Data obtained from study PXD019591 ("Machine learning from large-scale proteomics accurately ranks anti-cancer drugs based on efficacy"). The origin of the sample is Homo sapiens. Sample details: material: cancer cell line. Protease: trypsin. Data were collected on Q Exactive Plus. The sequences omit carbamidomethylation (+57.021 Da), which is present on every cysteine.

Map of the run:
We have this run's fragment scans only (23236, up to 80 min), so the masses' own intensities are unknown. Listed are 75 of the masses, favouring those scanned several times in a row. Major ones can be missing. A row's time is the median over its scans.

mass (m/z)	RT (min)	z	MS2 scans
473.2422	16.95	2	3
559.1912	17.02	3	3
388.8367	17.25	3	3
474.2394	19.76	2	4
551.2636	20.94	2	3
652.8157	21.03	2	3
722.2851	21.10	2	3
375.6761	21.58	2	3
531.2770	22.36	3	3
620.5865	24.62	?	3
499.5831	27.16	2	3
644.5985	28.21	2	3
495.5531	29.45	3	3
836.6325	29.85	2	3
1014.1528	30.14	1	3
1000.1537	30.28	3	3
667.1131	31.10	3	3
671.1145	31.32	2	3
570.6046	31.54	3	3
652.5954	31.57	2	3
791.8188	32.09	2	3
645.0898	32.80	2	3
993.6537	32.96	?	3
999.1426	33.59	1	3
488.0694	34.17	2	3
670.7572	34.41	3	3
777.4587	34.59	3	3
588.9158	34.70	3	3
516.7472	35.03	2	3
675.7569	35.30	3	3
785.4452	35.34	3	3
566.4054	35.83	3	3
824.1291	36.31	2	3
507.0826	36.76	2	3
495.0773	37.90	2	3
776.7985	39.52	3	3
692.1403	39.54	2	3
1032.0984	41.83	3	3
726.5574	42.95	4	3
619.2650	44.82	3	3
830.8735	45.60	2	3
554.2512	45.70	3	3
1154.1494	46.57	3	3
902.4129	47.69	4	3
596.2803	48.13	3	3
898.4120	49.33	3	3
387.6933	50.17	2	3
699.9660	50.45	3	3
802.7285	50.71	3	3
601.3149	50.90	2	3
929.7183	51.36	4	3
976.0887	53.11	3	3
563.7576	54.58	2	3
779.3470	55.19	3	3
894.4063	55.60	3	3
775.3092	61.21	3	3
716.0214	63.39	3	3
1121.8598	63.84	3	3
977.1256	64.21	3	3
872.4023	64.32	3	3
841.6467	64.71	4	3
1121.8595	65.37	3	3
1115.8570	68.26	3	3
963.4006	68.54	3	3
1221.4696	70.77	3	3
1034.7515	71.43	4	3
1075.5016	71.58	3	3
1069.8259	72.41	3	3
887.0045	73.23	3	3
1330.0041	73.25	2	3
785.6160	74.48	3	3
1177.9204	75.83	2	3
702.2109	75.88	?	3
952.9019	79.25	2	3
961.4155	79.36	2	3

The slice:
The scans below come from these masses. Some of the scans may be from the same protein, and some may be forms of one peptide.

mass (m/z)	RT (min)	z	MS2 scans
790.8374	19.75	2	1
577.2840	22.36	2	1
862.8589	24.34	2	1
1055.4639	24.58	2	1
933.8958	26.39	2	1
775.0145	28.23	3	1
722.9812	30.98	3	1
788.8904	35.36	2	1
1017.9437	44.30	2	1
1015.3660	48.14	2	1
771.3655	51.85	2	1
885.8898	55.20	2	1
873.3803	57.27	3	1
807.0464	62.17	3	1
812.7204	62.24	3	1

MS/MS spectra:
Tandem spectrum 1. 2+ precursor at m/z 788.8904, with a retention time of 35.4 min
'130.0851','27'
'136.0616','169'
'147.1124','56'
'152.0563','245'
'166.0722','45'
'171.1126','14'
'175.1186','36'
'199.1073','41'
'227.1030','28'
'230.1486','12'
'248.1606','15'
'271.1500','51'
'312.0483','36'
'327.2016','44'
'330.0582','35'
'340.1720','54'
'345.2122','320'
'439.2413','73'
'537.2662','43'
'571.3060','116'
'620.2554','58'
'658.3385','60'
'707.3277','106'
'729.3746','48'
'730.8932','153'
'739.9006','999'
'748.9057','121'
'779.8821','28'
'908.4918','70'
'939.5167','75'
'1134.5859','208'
Match: RNS(+79.97)VTPLASPEPTK - 0.98
Source protein: 6-phosphofructo-2-kinase/fructose-2,6-bisphosphatase 3 (PFKFB3, Q16875)
Fragment ions: prec-H3PO4^2 739.9006, y3 345.2122, b11-H3PO4 1134.5859, y5 571.3060, b13-NH3^2 707.3277, y9 939.5167, b4-H3PO4 439.2413, b9-H3PO4 908.4918, y6 658.3385, b5-H2O 620.2554, y1 147.1124, b3-H3PO4 340.1720, b2 271.1500, y7 729.3746, y3-H2O 327.2016, int TP 199.1073, int PE 227.1030, prec-H2O^2 779.8821, y1-NH3 130.0851, y2 248.1606, int TP-CO 171.1126, y2-H2O 230.1486

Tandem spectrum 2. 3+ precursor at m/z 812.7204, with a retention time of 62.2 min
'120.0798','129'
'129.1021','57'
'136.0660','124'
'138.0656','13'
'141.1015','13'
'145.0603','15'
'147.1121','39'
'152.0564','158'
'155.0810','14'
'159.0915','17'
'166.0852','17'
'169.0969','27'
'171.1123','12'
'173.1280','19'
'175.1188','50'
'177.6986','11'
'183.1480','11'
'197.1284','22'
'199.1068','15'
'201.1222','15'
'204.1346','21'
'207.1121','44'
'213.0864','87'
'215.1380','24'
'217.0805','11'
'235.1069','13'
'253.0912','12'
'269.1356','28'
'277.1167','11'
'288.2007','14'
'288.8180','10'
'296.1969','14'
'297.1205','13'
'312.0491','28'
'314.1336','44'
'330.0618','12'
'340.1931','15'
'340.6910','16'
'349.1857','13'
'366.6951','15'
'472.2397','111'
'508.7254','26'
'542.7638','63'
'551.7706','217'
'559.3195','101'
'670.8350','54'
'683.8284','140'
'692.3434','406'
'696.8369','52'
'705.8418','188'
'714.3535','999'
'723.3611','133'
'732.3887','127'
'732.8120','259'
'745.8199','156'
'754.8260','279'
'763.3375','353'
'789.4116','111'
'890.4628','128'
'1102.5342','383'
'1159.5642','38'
Match: GSST(+79.97)PPGPIAALGM(+15.99)PDTGPGSSSLGK picked at isotope +1 - 0.45; or GSS(+79.97)TPPGPIAALGM(+15.99)PDTGPGSSSLGK picked at isotope +1 - 0.25
The fragments leave the site open.
Source protein: FYVE, RhoGEF and PH domain-containing protein 3 (FGD3, Q5JSP0), if the peptide is right
Fragment ions, taking the likeliest candidate: y12 1102.5342, y12^2 551.7706, y10 890.4628, y8 732.3887, y9 789.4116, y12-H2O^2 542.7638, y1-H2O 129.1021, int PDT 314.1336, y1 147.1121, y2 204.1346, y8^2 366.6951, b2 145.0603, int PPGP 349.1857

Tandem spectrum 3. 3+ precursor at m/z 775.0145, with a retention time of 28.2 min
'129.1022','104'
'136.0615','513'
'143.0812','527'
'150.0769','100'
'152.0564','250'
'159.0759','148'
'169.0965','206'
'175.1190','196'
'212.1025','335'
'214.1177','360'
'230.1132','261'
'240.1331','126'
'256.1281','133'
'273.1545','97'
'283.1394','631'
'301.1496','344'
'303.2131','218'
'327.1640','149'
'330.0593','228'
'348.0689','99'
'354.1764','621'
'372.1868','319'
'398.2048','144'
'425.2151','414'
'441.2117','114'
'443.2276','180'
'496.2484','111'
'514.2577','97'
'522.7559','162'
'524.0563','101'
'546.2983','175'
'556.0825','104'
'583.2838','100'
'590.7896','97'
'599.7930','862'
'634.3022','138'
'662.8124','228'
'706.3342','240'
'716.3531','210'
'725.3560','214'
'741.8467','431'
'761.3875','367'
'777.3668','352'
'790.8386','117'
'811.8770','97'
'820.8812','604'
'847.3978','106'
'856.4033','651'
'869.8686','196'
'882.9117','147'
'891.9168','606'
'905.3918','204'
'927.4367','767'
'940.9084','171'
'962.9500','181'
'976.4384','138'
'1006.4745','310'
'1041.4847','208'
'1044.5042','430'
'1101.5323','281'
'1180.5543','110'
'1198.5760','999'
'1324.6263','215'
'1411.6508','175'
Match: AAASAAAASAASGS(+79.97)PGPGEGSAGGEKR - 0.99
Source protein: Transcription intermediary factor 1-beta (TRIM28, Q13263)
Fragment ions: y13 1198.5760, y13^2 599.7930, y22-H3PO4^2 927.4367, y20-H3PO4^2 856.4033, b4-H2O 283.1394, b5-H2O 354.1764, y21-H3PO4^2 891.9168, y19-H3PO4^2 820.8812, b2 143.0812, y17-H3PO4^2 741.8467, y11 1044.5042, b6-H2O 425.2151, y8 761.3875, b3 214.1177, y18-H3PO4^2 777.3668, b4 301.1496, int GPG 212.1025, b5 372.1868, y24-H3PO4^2 1006.4745, y12 1101.5323, int AAS 230.1132, y16-H3PO4^2 706.3342, y15-H3PO4^2 662.8124, y2 303.2131, y15-H3PO4 1324.6263, b10-H2O 725.3560, y20^2 905.3918, y1 175.1190, y19^2 869.8686, y23-H3PO4^2 962.9500, b6 443.2276, y16-H3PO4 1411.6508, y5 546.2983, y21^2 940.9084, y11^2 522.7559, int AS 159.0759, y14-H3PO4^2 634.3022, y17^2 790.8386, b7-H2O 496.2484, y13-H2O^2 590.7896, a4 273.1545, b7 514.2577

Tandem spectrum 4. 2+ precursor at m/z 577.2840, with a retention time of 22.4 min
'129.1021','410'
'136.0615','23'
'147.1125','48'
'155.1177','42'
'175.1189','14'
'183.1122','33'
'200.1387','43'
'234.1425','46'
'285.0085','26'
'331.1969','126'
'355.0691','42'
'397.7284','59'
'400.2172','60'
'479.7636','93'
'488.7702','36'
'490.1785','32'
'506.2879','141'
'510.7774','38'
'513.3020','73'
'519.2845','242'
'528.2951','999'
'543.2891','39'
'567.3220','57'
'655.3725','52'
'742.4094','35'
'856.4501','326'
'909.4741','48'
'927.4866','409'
Match: KAGGSAALS(+79.97)PSK - 0.99
Source protein: Histone H1.10 (H1-10, Q92522)
Fragment ions: prec-H3PO4^2 528.2951, y1-H2O 129.1021, y11-H3PO4 927.4866, y10-H3PO4 856.4501, y3 331.1969, y5-H3PO4 513.3020, y4-H3PO4 400.2172, y7-H3PO4 655.3725, y1 147.1125, b11-H3PO4 909.4741, y2 234.1425, b2 200.1387, b7 543.2891, y8-H3PO4 742.4094, b2-NH3 183.1122

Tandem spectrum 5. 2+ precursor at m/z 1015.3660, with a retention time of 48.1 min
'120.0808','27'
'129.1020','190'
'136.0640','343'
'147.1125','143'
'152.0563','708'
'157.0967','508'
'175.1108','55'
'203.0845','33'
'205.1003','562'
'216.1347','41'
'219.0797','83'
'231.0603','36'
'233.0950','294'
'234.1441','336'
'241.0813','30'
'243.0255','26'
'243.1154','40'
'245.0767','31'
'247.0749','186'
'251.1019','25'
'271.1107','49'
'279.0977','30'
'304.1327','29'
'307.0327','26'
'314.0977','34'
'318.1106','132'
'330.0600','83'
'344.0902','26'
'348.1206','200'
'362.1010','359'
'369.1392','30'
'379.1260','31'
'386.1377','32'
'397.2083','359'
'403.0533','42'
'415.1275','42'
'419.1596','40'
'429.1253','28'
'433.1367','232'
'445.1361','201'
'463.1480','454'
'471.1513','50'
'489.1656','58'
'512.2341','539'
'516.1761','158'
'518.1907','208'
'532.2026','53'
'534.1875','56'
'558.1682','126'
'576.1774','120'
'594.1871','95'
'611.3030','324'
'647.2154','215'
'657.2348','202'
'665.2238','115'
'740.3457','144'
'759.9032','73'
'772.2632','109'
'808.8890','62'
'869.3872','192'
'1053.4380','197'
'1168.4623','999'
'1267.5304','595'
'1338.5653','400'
Match: TMDDMAVDS(+79.97)DEEVDYSK - 0.99
Source protein: Protein Red (IK, Q13123)
Fragment ions: y10-H3PO4 1168.4623, y11-H3PO4 1267.5304, a2 205.1003, y4 512.2341, b4 463.1480, y12-H3PO4 1338.5653, int MDD 362.1010, y3 397.2083, y2 234.1441, y5 611.3030, b2 233.0950, int DDMA 433.1367, b6-H2O 647.2154, b4-H2O 445.1361, b3 348.1206, y9-H3PO4 1053.4380, y7 869.3872, y1-H2O 129.1020, int MD 247.0749, y6 740.3457, y1 147.1125, int DMA 318.1106, b5-H2O 576.1774, b6 665.2238, b5 594.1871, int MD-CO 219.0797, y2-H2O 216.1347, int DD 231.0603, int MA 203.0845, int DE 245.0767, int DY 279.0977, int YS 251.1019

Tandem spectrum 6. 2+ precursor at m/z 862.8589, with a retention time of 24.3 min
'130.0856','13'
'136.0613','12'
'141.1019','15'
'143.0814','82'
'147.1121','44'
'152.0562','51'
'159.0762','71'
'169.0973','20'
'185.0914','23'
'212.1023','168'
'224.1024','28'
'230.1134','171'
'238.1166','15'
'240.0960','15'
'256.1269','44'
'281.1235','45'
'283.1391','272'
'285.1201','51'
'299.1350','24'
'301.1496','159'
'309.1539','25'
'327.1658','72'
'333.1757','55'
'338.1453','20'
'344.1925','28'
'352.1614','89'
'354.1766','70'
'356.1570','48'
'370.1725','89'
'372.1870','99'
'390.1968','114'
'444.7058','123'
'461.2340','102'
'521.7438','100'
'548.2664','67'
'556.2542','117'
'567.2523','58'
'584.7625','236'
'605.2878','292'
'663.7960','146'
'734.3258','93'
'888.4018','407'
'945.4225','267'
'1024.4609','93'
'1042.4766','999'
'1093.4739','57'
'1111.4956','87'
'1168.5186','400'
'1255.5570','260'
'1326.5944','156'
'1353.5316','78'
Match: AASAASGS(+79.97)PGPGEGSAGGEK - 0.99
Source protein: Transcription intermediary factor 1-beta (TRIM28, Q13263)
Fragment ions: y12 1042.4766, y10 888.4018, y14-H3PO4 1168.5186, y7 605.2878, b4-H2O 283.1391, y11 945.4225, y15-H3PO4 1255.5570, y14-H3PO4^2 584.7625, b3 230.1134, b3-H2O 212.1023, b4 301.1496, y16-H3PO4 1326.5944, y16-H3PO4^2 663.7960, y10^2 444.7058, y13-H3PO4^2 556.2542, y4 390.1968, y5 461.2340, y12^2 521.7438, b5 372.1870, y12-H2O 1024.4609, y8 734.3258, y13-H3PO4 1111.4956, b2 143.0814, y15 1353.5316, int AS 159.0762, b5-H2O 354.1766, y6 548.2664, y3 333.1757, y1 147.1121, a5 344.1925, int PGPG 309.1539, y1-NH3 130.0856

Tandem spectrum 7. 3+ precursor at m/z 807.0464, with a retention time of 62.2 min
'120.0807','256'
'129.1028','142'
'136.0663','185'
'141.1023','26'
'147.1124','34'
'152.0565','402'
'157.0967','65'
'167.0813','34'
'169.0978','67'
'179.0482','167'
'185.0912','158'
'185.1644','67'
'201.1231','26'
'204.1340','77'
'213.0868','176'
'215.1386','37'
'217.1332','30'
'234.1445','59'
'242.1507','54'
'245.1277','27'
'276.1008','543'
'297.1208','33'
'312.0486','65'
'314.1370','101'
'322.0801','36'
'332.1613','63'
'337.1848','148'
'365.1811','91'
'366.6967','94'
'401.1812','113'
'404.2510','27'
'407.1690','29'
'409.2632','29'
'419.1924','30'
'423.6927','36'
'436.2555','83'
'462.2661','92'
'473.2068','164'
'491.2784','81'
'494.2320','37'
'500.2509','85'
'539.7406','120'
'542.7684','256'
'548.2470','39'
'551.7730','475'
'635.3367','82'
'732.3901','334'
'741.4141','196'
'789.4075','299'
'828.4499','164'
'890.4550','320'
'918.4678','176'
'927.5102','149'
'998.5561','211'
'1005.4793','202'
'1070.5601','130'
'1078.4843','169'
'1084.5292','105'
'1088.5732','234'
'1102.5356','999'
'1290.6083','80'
Match: GSST(+79.97)PPGPIAALGMPDTGPGSSSLGK - 0.65; or GSS(+79.97)TPPGPIAALGMPDTGPGSSSLGK - 0.20; or GS(+79.97)STPPGPIAALGMPDTGPGSSSLGK - 0.10
The fragments leave the site open.
Source protein: FYVE, RhoGEF and PH domain-containing protein 3 (FGD3, Q5JSP0)
Fragment ions, taking the likeliest candidate: y12 1102.5356, y12^2 551.7730, y8 732.3901, y10 890.4550, y9 789.4075, y12-H2O^2 542.7684, b13-H3PO4 1088.5732, y11 1005.4793, b11-H3PO4 918.4678, int PD 213.0868, int PD-CO 185.0912, y1-H2O 129.1028, y12-H2O 1084.5292, int PDT 314.1370, y8^2 366.6967, int PGPIA 436.2555, y7 635.3367, y5 491.2784, y14 1290.6083, y2 204.1340, int ALG 242.1507, y11-H2O^2 494.2320, y1 147.1124, y4 404.2510, int SL 201.1231

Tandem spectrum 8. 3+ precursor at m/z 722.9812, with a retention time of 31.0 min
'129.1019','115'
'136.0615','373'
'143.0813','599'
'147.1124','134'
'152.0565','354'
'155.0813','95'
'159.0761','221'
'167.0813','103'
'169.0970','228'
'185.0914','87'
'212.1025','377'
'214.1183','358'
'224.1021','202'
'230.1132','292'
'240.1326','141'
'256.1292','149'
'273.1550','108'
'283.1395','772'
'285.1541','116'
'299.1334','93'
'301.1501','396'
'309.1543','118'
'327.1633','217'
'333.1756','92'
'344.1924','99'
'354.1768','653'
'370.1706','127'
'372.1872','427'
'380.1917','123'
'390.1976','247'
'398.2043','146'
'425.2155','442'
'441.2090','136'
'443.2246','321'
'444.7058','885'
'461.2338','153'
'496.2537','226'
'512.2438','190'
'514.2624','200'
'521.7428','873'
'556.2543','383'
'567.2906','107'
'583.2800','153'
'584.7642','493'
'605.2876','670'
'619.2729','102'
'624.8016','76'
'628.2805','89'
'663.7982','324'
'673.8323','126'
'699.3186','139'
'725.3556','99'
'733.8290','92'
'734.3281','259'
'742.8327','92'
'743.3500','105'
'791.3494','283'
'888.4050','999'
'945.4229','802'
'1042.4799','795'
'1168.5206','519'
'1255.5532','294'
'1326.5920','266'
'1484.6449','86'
Against scan 3, this peptide measures about 156.10 Da lighter. Shared peaks include scan 3's b2, b3, b4, b5, b6 and b7. Moved by the same mass, divided by the ion's charge: scan 3's y2 to 147.1124 (y1 here), y5 to 390.1976 (y4 here), y8 to 605.2876 (y7 here), y11 to 888.4050 (y10 here), y11^2 to 444.7058 (y10^2 here).
Match: AAASAAAASAASGS(+79.97)PGPGEGSAGGEK - 0.98
Source protein: Transcription intermediary factor 1-beta (TRIM28, Q13263)
Fragment ions: y10 888.4050, y10^2 444.7058, y12^2 521.7428, y11 945.4229, y12 1042.4799, b4-H2O 283.1395, y7 605.2876, b5-H2O 354.1768, b2 143.0813, y14-H3PO4 1168.5206, y14-H3PO4^2 584.7642, b6-H2O 425.2155, b5 372.1872, b4 301.1501, y13-H3PO4^2 556.2543, int GPG 212.1025, b3 214.1183, y16-H3PO4^2 663.7982, b6 443.2246, y15-H3PO4 1255.5532, int AAS 230.1132, y9 791.3494, y16-H3PO4 1326.5920, y8 734.3281, y4 390.1976, b7-H2O 496.2537, int AS 159.0761, b7 514.2624, y5 461.2338, y17-H3PO4^2 699.3186, y1 147.1124, int PGPG 309.1543, int AAAA 285.1541, y1-H2O 129.1019, a4 273.1550, b8-H2O 567.2906, a5 344.1924, b10-H2O 725.3556, int PG 155.0813, y3 333.1756, y18-H3PO4^2 742.8327, y15-H3PO4^2 628.2805

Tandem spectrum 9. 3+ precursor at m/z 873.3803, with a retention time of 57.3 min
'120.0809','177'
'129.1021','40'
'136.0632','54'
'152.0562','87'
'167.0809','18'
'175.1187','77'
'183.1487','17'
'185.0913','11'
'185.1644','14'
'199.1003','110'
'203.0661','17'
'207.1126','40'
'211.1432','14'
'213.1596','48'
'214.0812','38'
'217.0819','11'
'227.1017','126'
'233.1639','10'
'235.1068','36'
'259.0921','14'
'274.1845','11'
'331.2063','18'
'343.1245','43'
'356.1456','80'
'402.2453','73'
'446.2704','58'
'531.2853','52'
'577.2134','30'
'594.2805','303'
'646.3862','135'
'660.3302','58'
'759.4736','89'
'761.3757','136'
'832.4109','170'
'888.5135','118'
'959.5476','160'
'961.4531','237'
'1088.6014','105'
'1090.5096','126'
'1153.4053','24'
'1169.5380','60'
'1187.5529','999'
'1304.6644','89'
Match: DSSCKT(+79.97)PEVSFLPEEATEEAGVR - 0.50; or DSSCKTPEVS(+79.97)FLPEEATEEAGVR - 0.30; or DSS(+79.97)CKTPEVSFLPEEATEEAGVR - 0.15
The fragments leave the site open.
Source protein: Splicing factor, arginine/serine-rich 19 (SCAF1, Q9H7N4)
Fragment ions, taking the likeliest candidate: y11 1187.5529, y11^2 594.2805, y9 961.4531, immonium F 120.0809, y8 832.4109, y7 761.3757, int PE 227.1017, y10 1090.5096, int PEE 356.1456, y1 175.1187, y4 402.2453, y11-H2O 1169.5380, y6 660.3302, y5 531.2853, int SF-CO 207.1126, int SF 235.1068, b10-H2O^2 577.2134, b10-H2O 1153.4053, y3 331.2063, int LP-CO 183.1487, b2 203.0661, int LP 211.1432, int EE 259.0921, y2 274.1845

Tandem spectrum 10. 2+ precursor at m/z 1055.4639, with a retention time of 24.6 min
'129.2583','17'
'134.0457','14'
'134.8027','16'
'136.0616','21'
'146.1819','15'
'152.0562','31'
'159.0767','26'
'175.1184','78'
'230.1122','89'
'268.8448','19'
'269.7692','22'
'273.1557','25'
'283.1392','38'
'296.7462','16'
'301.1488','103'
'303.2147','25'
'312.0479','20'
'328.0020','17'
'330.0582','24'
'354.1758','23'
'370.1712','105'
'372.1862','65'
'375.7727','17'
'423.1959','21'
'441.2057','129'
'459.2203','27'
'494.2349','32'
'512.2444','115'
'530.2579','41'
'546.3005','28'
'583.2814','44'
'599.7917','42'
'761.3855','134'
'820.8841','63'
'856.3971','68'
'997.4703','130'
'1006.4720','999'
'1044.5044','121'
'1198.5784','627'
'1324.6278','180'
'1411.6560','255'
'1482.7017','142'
Compared with scan 3, this peptide measures about 213.11 Da lighter. The peaks in common include that scan's y1, y2, y5, y8, y11, y13 and y13^2. Shifted by that mass: scan 3's b5 to 159.0767 (b2 here), b6 to 230.1122 (b3 here), b7 to 301.1488 (b4 here).
Match: SAAAASAASGS(+79.97)PGPGEGSAGGEKR - 0.95
Source protein: Transcription intermediary factor 1-beta (TRIM28, Q13263)
Fragment ions: prec-H3PO4^2 1006.4720, y13 1198.5784, y16-H3PO4 1411.6560, y15-H3PO4 1324.6278, y17-H3PO4 1482.7017, y8 761.3855, b6-H2O 441.2057, y11 1044.5044, b7-H2O 512.2444, b4 301.1488, b3 230.1122, y1 175.1184, y20-H3PO4^2 856.3971, b5 372.1862, y19-H3PO4^2 820.8841, b8-H2O 583.2814, y13^2 599.7917, b7 530.2579, b4-H2O 283.1392, y5 546.3005, b6 459.2203, b2 159.0767, y2 303.2147, a4 273.1557, b5-H2O 354.1758

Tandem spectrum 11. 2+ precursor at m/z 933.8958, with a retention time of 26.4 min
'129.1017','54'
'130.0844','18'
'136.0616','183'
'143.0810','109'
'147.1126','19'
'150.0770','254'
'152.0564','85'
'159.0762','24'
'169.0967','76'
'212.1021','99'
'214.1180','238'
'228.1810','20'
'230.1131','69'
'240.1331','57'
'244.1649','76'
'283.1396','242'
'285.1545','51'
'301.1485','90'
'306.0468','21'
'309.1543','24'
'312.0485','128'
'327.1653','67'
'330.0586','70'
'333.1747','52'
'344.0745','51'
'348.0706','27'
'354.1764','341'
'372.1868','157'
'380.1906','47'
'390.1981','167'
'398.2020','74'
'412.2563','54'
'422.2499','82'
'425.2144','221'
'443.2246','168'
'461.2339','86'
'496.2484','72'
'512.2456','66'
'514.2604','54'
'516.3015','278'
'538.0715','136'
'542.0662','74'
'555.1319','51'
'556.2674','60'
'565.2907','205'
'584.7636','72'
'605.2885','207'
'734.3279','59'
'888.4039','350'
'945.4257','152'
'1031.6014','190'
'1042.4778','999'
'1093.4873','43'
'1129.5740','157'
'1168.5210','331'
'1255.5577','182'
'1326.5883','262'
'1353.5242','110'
Against scan 6, this peptide measures about 142.07 Da heavier. Recurring here: scan 6's y4, y5, y7, y8, y10, y11, y12 and y15. Moved by the same mass: scan 6's b3 to 372.1868 (b5 here), b4 to 443.2246 (b6 here), b5 to 514.2604 (b7 here).
Match: AAAASAASGS(+79.97)PGPGEGSAGGEK - 0.98
Source protein: Transcription intermediary factor 1-beta (TRIM28, Q13263)
Fragment ions: y12 1042.4778, y10 888.4039, b5-H2O 354.1764, y14-H3PO4 1168.5210, y16-H3PO4 1326.5883, b3 214.1180, b6-H2O 425.2144, y7 605.2885, y15-H3PO4 1255.5577, b6 443.2246, y4 390.1981, b5 372.1868, y11 945.4257, y15 1353.5242, b2 143.0810, int GPG 212.1021, int AAAS 301.1485, y5 461.2339, b7-H2O 496.2484, y14-H3PO4^2 584.7636, int AAS 230.1131, y8 734.3279, b7 514.2604, y1-H2O 129.1017, y3 333.1747, b4 285.1545, int AS 159.0762, int PGPG 309.1543, y1 147.1126, y1-NH3 130.0844

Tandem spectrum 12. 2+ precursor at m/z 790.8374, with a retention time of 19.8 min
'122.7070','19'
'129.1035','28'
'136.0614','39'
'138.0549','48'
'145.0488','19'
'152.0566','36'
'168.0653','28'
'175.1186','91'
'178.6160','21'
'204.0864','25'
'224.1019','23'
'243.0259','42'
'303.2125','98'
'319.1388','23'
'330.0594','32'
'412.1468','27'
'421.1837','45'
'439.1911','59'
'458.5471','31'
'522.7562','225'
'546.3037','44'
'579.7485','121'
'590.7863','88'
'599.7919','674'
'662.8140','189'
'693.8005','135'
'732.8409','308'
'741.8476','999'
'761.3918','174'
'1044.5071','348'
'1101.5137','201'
Relative to scan 10, this peptide measures about 529.25 Da lighter. Recurring here: that scan's y1, y2, y5, y8, y11 and y13^2.
Match: ASGS(+79.97)PGPGEGSAGGEKR - 0.95
Source protein: Transcription intermediary factor 1-beta (TRIM28, Q13263)
Fragment ions: prec-H3PO4^2 741.8476, y13^2 599.7919, y11 1044.5071, y11^2 522.7562, y12 1101.5137, y15-H3PO4^2 662.8140, y8 761.3918, y2 303.2125, y1 175.1186, y13-H2O^2 590.7863, b6-H3PO4 439.1911, y5 546.3037

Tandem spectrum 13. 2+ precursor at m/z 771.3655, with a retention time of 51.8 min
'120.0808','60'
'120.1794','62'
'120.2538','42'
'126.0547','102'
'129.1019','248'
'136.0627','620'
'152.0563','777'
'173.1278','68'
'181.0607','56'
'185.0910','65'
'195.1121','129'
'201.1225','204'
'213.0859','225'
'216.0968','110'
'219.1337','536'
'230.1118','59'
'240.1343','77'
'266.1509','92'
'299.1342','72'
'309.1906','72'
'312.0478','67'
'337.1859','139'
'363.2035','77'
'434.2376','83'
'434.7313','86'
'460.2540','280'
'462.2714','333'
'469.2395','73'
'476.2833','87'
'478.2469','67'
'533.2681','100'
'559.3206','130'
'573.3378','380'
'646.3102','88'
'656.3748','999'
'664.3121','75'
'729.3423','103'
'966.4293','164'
Match: AAPPPPALT(+79.97)PDSQTV - 0.85
Source protein: Splicing factor, arginine/serine-rich 19 (SCAF1, Q9H7N4)
Fragment ions: y2 219.1337, y2-H2O 201.1225, b4 337.1859, y7-H3PO4 729.3423, y6 646.3102, b5 434.2376, b3 240.1343, a4 309.1906

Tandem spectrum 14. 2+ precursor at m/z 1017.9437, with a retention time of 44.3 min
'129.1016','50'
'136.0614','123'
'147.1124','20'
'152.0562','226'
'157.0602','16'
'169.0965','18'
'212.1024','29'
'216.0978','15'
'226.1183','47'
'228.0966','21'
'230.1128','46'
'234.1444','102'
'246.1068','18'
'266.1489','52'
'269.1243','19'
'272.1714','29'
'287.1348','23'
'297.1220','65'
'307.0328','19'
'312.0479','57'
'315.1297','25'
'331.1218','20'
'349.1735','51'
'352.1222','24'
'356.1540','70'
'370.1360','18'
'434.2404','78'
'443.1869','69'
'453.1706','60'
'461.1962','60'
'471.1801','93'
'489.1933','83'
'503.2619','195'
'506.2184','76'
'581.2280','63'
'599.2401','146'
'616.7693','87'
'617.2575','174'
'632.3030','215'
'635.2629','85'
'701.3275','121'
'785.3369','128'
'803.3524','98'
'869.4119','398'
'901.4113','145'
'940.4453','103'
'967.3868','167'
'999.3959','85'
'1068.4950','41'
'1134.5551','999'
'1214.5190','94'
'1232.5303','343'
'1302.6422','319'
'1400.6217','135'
Match: SSSSGTQPAPPAPAS(+79.97)PWDSK - 0.90
Source protein: Splicing factor, arginine/serine-rich 19 (SCAF1, Q9H7N4)
Fragment ions: y11-H3PO4 1134.5551, y8-H3PO4 869.4119, y11 1232.5303, y13-H3PO4 1302.6422, y5 632.3030, b7-H2O 617.2575, y8 967.3868, y13 1400.6217, b9-H2O 785.3369, y6-H3PO4 701.3275, y9-H3PO4 940.4453, y2 234.1444, b9 803.3524, y11-H2O 1214.5190, y11^2 616.7693, b7 635.2629, b6-H2O 489.1933, int PAPPA 434.2404, int PAP 266.1489, y3 349.1735, y1-H2O 129.1016, int QP 226.1183, int TQ 230.1128, b12 1068.4950, int TQ-H2O 212.1024, int GTQ 287.1348, int SGT-H2O 228.0966, b4-H2O 331.1218, y1 147.1124, int GTQ-H2O 269.1243, int SGT 246.1068, int PA 169.0965, b2-H2O 157.0602

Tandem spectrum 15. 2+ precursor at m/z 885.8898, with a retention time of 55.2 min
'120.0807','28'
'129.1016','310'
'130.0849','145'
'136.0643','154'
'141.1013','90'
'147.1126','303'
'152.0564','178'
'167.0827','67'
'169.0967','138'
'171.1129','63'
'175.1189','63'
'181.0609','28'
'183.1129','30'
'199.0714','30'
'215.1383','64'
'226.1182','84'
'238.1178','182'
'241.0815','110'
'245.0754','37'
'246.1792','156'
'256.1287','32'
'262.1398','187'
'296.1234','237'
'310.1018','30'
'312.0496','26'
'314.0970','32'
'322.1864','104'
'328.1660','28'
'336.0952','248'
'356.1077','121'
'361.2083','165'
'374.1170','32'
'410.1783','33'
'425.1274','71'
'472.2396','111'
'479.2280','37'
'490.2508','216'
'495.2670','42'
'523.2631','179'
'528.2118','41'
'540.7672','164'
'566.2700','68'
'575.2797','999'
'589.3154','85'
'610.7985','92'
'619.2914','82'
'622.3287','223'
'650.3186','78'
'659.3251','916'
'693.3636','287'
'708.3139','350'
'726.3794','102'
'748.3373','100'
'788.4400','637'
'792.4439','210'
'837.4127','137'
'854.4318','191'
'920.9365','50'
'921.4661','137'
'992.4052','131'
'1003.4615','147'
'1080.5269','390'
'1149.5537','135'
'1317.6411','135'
Match: unknown

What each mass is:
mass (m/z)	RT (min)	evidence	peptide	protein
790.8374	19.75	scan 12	ASGS(+79.97)PGPGEGSAGGEKR	TRIM28
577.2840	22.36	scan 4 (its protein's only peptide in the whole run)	KAGGSAALS(+79.97)PSK	H1-10 (rests on one peptide)
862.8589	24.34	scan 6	AASAASGS(+79.97)PGPGEGSAGGEK	TRIM28
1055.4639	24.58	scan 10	SAAAASAASGS(+79.97)PGPGEGSAGGEKR	TRIM28
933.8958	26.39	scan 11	AAAASAASGS(+79.97)PGPGEGSAGGEK	TRIM28
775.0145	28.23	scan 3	AAASAAAASAASGS(+79.97)PGPGEGSAGGEKR	TRIM28
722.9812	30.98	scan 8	AAASAAAASAASGS(+79.97)PGPGEGSAGGEK	TRIM28
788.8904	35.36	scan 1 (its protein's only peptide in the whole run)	RNS(+79.97)VTPLASPEPTK	PFKFB3 (rests on one peptide)
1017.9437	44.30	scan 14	SSSSGTQPAPPAPAS(+79.97)PWDSK	SCAF1
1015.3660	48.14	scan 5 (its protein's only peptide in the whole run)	TMDDMAVDS(+79.97)DEEVDYSK	IK (rests on one peptide)
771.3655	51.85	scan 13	AAPPPPALT(+79.97)PDSQTV	SCAF1
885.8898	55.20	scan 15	unassigned	-
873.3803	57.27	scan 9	DSSCKT(+79.97)PEVSFLPEEATEEAGVR (site uncertain)	SCAF1
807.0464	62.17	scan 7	GSST(+79.97)PPGPIAALGMPDTGPGSSSLGK (site uncertain)	FGD3
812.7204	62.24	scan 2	GSST(+79.97)PPGPIAALGM(+15.99)PDTGPGSSSLGK picked at isotope +1 (only a guess)	FGD3, if the peptide is right

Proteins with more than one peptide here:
- Scans 3, 6, 8, 10, 11 and 12: 6 peptides of Transcription intermediary factor 1-beta (TRIM28, Q13263). These scans cover residues 6-32 of its 835 residues.
- Scans 9, 13 and 14: 3 peptides of Splicing factor, arginine/serine-rich 19 (SCAF1, Q9H7N4). These scans cover residues 534-553 and 981-1018 of its 1312 residues.